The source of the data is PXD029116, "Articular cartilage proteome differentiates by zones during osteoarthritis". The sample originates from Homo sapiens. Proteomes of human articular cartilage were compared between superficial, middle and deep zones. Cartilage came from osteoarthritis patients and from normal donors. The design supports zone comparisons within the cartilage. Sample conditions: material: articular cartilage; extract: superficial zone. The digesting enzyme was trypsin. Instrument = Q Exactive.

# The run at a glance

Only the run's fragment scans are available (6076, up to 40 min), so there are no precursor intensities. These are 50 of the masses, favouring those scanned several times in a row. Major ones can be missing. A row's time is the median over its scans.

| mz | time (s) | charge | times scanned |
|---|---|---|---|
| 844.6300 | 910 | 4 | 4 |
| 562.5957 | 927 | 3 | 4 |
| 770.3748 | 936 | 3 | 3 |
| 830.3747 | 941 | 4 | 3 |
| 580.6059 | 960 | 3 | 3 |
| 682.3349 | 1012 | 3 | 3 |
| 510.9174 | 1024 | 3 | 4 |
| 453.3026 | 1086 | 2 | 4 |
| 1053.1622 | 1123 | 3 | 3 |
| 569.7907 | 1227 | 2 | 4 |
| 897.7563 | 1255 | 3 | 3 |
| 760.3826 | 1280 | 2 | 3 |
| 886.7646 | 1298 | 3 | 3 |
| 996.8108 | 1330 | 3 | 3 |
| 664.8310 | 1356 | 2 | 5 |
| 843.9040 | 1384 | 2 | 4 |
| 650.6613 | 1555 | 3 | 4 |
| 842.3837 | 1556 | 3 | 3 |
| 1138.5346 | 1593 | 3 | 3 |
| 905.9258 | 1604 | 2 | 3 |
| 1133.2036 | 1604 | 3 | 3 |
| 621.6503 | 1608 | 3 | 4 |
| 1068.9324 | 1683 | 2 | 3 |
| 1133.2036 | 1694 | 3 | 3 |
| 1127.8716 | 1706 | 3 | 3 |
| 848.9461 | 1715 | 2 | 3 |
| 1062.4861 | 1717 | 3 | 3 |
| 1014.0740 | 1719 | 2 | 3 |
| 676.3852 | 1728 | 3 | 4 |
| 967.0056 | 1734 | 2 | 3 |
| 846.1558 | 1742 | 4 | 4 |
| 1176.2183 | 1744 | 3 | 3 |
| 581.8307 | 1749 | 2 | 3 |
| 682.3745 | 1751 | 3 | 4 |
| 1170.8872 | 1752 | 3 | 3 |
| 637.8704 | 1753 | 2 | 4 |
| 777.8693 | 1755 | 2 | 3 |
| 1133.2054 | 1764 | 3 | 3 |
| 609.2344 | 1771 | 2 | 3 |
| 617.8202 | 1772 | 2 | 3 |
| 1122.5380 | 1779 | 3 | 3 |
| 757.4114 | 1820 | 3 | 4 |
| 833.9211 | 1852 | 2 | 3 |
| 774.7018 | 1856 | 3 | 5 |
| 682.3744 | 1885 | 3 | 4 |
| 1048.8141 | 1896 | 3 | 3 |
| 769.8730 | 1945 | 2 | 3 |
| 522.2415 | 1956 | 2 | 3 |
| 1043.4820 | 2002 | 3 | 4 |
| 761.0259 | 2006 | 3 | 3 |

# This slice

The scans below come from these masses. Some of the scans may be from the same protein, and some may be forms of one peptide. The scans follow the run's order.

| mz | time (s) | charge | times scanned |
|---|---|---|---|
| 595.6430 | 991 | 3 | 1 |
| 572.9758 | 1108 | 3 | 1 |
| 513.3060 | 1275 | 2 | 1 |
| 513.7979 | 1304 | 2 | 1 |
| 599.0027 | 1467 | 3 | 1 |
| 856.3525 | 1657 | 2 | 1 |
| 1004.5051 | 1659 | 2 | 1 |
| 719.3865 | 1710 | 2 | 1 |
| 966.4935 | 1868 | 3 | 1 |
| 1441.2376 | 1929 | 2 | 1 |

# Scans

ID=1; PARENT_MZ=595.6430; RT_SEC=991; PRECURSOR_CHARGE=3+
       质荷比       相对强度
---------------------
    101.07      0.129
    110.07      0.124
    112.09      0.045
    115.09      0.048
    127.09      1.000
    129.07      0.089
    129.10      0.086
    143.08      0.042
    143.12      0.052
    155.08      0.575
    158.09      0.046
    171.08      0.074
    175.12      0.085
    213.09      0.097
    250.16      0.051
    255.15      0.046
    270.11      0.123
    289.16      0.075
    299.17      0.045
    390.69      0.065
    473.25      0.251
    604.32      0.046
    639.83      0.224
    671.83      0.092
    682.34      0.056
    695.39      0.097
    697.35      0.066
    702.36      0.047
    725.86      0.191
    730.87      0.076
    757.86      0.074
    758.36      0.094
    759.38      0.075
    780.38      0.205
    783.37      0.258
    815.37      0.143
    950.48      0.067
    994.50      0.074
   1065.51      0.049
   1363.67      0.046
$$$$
Peaks accounted for:
Imm-Q 101.07
Imm-H 110.07
Imm-R-17 112.09
a2 127.09
internal P[+15.9949]G-28 143.08
b2 155.08
y1-17 158.09
internal P[+15.9949]G 171.08
y1 175.12
b3-18 250.16
internal P[+15.9949]GK 299.17
y7^2+ 390.69
y4 473.25
y13^2+ 682.34
y14^2+ 730.87
y15^2+ 759.38
y7 780.38
y9 950.48
y10 1065.51
y13 1363.67
Peptide call: GPLGPP[+15.9949]GKDGLP[+15.9949]GHP[+15.9949]GQR 0.70; else anything else 0.30

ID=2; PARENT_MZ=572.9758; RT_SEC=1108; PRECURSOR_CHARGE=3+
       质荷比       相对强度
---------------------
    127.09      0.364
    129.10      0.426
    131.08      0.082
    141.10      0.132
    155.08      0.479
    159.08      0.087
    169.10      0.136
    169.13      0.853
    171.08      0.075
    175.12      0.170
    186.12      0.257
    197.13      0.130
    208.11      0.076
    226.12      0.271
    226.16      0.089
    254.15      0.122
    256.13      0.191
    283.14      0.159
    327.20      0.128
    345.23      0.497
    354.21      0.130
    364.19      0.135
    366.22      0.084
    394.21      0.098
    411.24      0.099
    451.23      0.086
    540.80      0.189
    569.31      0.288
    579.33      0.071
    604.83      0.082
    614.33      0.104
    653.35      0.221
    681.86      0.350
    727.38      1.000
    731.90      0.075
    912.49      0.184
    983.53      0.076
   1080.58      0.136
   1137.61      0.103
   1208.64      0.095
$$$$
Peaks accounted for:
internal GP-28 127.09
a2 131.08
internal PA-28 141.10
internal GP 155.08
b2 159.08
internal PA 169.10
internal PV-28 169.13
internal P[+15.9949]G 171.08
y1 175.12
internal GK 186.12
internal PV 197.13
internal GPA 226.12
internal GPV 254.15
b3 256.13
internal GPAG 283.14
y3 345.23
internal PAGK 354.21
y7^2+ 364.19
b5-18 394.21
internal PAGPAG 451.23
y11^2+ 540.80
y12^2+ 569.31
y13^2+ 604.83
y6 614.33
y14^2+ 653.35
y15^2+ 681.86
y7 727.38
y9 912.49
y10 983.53
y11 1080.58
y12 1137.61
y13 1208.64
Peptide call: TGPVGPAGPAGKP[+15.9949]GPDGLR 0.90

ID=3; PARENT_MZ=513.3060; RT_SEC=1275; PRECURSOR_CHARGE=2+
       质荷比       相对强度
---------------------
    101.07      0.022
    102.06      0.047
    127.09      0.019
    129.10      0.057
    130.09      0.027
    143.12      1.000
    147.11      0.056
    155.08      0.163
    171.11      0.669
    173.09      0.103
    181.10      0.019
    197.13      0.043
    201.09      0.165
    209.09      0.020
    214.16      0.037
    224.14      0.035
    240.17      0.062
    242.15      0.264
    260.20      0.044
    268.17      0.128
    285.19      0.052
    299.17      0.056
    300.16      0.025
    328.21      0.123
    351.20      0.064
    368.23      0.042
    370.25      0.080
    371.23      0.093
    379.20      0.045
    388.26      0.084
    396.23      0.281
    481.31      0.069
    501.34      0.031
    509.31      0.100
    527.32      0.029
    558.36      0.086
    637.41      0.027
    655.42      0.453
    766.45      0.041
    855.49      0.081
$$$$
Peaks accounted for:
Imm-Q 101.07
Imm-E 102.06
internal PG-28 127.09
y1-18 129.10
y1-17 130.09
a2 143.12
y1 147.11
internal PG 155.08
b2 171.11
internal AE-28 173.09
internal AE 201.09
a3 214.16
b3-18 224.14
b3 242.15
y2 260.20
internal PGI 268.17
internal GIQ 299.17
internal VAE 300.16
y6^2+ 328.21
y3-18 370.25
y3-17 371.23
y3 388.26
internal PGIQ 396.23
y4 501.34
internal PGIQL 509.31
y5 558.36
y6 655.42
y7-18 766.45
y8 855.49
Peptide call: AVAEPGIQLK 0.99

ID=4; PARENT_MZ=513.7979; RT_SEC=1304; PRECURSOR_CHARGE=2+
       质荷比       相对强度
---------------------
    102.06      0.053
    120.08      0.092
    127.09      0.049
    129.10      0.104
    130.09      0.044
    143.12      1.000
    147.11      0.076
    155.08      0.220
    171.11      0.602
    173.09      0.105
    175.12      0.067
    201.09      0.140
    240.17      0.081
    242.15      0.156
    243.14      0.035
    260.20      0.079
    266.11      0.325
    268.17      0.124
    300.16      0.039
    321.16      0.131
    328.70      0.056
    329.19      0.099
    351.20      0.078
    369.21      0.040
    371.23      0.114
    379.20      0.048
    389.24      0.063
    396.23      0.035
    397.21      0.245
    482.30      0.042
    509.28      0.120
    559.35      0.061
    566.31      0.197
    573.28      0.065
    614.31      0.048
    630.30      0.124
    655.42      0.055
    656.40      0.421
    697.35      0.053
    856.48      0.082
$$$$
Compared with scan 3, this peptide measures about 0.98 Da heavier. The peaks in common include scan 3's b2, b3, y1 and y2. Shifted by that mass, divided by the ion's charge: scan 3's y3 to 389.24, y5 to 559.35, y6 to 656.40, y6^2+ to 328.70, y8 to 856.48.
Peaks accounted for:
Imm-E 102.06
internal PG-28 127.09
y1-18 129.10
y1-17 130.09
a2 143.12
y1 147.11
internal PG 155.08
b2 171.11
internal AE-28 173.09
internal AE 201.09
b3 242.15
internal IQ[+0.9840] 243.14
y2 260.20
internal PGI 268.17
internal VAE 300.16
y6^2+ 328.70
y3-18 371.23
y3 389.24
internal VAEP 397.21
y5 559.35
y6 656.40
y8 856.48
Peptide call: AVAEPGIQ[+0.9840]LK 0.98

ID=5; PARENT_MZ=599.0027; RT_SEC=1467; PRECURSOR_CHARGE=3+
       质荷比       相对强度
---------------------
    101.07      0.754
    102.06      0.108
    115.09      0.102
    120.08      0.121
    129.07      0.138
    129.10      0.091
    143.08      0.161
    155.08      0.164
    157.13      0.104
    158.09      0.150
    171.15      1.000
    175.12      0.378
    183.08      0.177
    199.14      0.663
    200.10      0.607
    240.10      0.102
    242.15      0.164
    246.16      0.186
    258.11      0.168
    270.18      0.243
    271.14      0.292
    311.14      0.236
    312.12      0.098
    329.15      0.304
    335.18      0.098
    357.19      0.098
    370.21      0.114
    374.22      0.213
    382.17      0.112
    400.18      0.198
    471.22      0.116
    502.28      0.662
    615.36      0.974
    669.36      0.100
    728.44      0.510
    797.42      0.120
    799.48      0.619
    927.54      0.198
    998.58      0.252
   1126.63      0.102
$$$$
Peaks accounted for:
Imm-Q 101.07
Imm-E 102.06
internal AA-28 115.09
internal AA 143.08
y1-17 158.09
a2 171.15
y1 175.12
b2 199.14
internal AQ 200.10
internal QE-18 240.10
internal LQ 242.15
y2 246.16
internal QE 258.11
b3 270.18
internal AAQ 271.14
internal AQE-18 311.14
internal AQE 329.15
y3-17 357.19
internal LQQ 370.21
y3 374.22
internal AAQE 400.18
y4 502.28
y5 615.36
b7 669.36
y6 728.44
b8 797.42
y7 799.48
y8 927.54
y9 998.58
y10 1126.63
Peptide call: VVAAQEAQAQAILQQAR 0.99

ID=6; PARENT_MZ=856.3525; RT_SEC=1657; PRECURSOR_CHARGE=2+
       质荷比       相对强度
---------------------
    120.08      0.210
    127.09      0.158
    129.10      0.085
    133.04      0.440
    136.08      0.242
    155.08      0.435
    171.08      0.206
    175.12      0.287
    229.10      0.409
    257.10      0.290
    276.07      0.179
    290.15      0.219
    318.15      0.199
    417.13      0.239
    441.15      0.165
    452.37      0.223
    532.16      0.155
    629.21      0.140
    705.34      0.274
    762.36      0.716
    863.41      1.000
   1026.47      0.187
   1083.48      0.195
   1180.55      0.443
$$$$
Peaks accounted for:
internal PG-28 127.09
Imm-C(cam) 133.04
Imm-Y 136.08
internal PG 155.08
y1 175.12
a2 229.10
b2 257.10
internal C[+57.0215]D 276.07
internal PGY 318.15
b3 417.13
b4 532.16
b5 629.21
y6 705.34
y7 762.36
y8 863.41
y9 1026.47
y10 1083.48
y11 1180.55
Peptide call: C[+39.9949]LC[+57.0215]DPGYTGPTC[+57.0215]ATR 0.75; else anything else 0.25

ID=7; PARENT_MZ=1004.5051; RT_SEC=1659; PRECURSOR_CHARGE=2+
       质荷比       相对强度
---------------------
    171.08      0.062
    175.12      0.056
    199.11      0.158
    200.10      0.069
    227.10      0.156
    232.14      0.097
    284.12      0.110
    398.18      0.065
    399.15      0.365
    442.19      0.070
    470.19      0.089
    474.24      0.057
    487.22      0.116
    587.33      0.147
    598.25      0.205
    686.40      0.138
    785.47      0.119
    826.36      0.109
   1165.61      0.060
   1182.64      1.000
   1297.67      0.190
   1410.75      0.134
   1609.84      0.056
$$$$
Peaks accounted for:
y1 175.12
a2 199.11
internal AQ 200.10
b2 227.10
y2 232.14
b3 284.12
internal PNW 398.18
b4 399.15
a5 442.19
b5 470.19
y4 474.24
y5 587.33
b6 598.25
y6 686.40
y7 785.47
b8 826.36
y10-17 1165.61
y10 1182.64
y11 1297.67
y12 1410.75
y14 1609.84
Peptide call: PEGDAQIDPNWVVLNQGR 0.99

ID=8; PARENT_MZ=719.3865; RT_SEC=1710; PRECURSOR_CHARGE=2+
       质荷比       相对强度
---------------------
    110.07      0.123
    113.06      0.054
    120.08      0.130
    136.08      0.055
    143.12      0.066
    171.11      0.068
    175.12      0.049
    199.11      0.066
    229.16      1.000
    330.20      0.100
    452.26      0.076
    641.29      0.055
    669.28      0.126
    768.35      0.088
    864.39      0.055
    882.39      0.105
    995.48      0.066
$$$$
Peaks accounted for:
Imm-H 110.07
internal TP-28 171.11
internal TP 199.11
y2 229.16
y3 330.20
a6 641.29
b6 669.28
b7 768.35
b8-18 864.39
b8 882.39
b9 995.48
Peptide call: ESVTDHVNLITPL 0.99

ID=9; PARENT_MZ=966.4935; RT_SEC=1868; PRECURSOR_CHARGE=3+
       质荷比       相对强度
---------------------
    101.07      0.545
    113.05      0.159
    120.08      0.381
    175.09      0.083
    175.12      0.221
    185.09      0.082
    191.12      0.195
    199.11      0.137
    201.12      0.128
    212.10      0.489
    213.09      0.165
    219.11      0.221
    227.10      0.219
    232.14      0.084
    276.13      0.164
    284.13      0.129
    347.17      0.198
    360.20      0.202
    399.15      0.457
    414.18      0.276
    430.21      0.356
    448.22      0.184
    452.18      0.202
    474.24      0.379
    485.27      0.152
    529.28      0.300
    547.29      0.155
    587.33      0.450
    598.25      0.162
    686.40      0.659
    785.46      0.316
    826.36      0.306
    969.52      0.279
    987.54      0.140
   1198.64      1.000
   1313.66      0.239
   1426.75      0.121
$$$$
Relative to scan 7, this peptide measures about 889.46 Da heavier. The peaks in common include scan 7's y1, y2, y4, y5, y6 and y7.
Peaks accounted for:
Imm-Q 101.07
Imm-F 120.08
y1 175.12
internal DP-28 185.09
a2 191.12
internal PE-28 199.11
internal TV 201.12
internal PN 212.10
internal DP 213.09
b2 219.11
internal PE 227.10
y2 232.14
internal FQ 276.13
internal PEG 284.13
b3 347.17
y3 360.20
internal DPEG 399.15
internal PNW[+15.9949] 414.18
b4-18 430.21
b4 448.22
y4 474.24
b5-18 529.28
b5 547.29
y5 587.33
internal PEGDAQ 598.25
y6 686.40
y7 785.46
y8 987.54
y10 1198.64
y11 1313.66
y12 1426.75
Peptide call: AFQTVVLDPEGDAQIDPNW[+15.9949]VVLNQGR 0.70; else AFQTVVLDPEGDAQIDP[+15.9949]NWVVLNQGR 0.05; else anything else 0.25

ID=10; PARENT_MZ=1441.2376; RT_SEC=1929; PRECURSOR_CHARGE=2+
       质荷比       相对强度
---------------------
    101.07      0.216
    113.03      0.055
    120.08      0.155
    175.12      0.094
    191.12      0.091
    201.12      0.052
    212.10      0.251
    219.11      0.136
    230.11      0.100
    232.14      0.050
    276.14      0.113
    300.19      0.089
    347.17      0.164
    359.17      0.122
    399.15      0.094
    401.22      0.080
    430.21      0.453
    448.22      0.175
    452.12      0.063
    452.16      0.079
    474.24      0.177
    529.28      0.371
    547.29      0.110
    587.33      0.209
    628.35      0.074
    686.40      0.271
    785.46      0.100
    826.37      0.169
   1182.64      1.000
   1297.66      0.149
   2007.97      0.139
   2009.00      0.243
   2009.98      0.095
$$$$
Relative to scan 7, this peptide measures about 873.46 Da heavier. Recurring here: scan 7's y1, y2, y4, y5, y6, y7, y10 and y11.
Peaks accounted for:
Imm-Q 101.07
Imm-F 120.08
y1 175.12
a2 191.12
internal TV 201.12
internal PN 212.10
b2 219.11
internal QT 230.11
y2 232.14
internal FQ 276.14
internal TVV 300.19
b3 347.17
internal DPEG 399.15
b4-18 430.21
b4 448.22
y4 474.24
b5-18 529.28
b5 547.29
y5 587.33
b6-18 628.35
y6 686.40
y7 785.46
y10 1182.64
y11 1297.66
Peptide call: AFQTVVLDPEGDAQIDPNWVVLNQGR 0.99

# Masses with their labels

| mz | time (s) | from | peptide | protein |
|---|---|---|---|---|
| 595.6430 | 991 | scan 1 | GPLGPP[+15.9949]GKDGLP[+15.9949]GHP[+15.9949]GQR (uncertain) | COL11A2, if the peptide is right |
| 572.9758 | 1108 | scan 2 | TGPVGPAGPAGKP[+15.9949]GPDGLR | COL11A2 |
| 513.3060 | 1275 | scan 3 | AVAEPGIQLK | COMP (or a close relative) |
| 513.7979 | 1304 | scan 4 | AVAEPGIQ[+0.9840]LK | COMP (or a close relative) |
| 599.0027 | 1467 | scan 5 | VVAAQEAQAQAILQQAR | COL11A2 |
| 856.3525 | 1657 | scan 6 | C[+39.9949]LC[+57.0215]DPGYTGPTC[+57.0215]ATR (uncertain) | TNXB, if the peptide is right |
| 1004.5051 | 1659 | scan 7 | PEGDAQIDPNWVVLNQGR | COMP |
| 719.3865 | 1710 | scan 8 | ESVTDHVNLITPL | APCS |
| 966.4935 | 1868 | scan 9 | AFQTVVLDPEGDAQIDPNW[+15.9949]VVLNQGR (uncertain) | COMP, if the peptide is right |
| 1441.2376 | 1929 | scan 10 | AFQTVVLDPEGDAQIDPNWVVLNQGR | COMP |

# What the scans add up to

- Scans 2 and 5: 2 peptides of Collagen alpha-2(XI) chain (COL11A2, P13942). These scans cover residues 466-482 and 1350-1368 of its 1736 residues. Scan 1 may belong here too.
- Scans 3, 4, 7 and 10: 3 peptides of Cartilage oligomeric matrix protein (COMP, P49747). These scans cover residues 533-558 and 629-638 of its 757 residues. 1 of the peptides could also come from a close relative. Scan 9 may belong here too.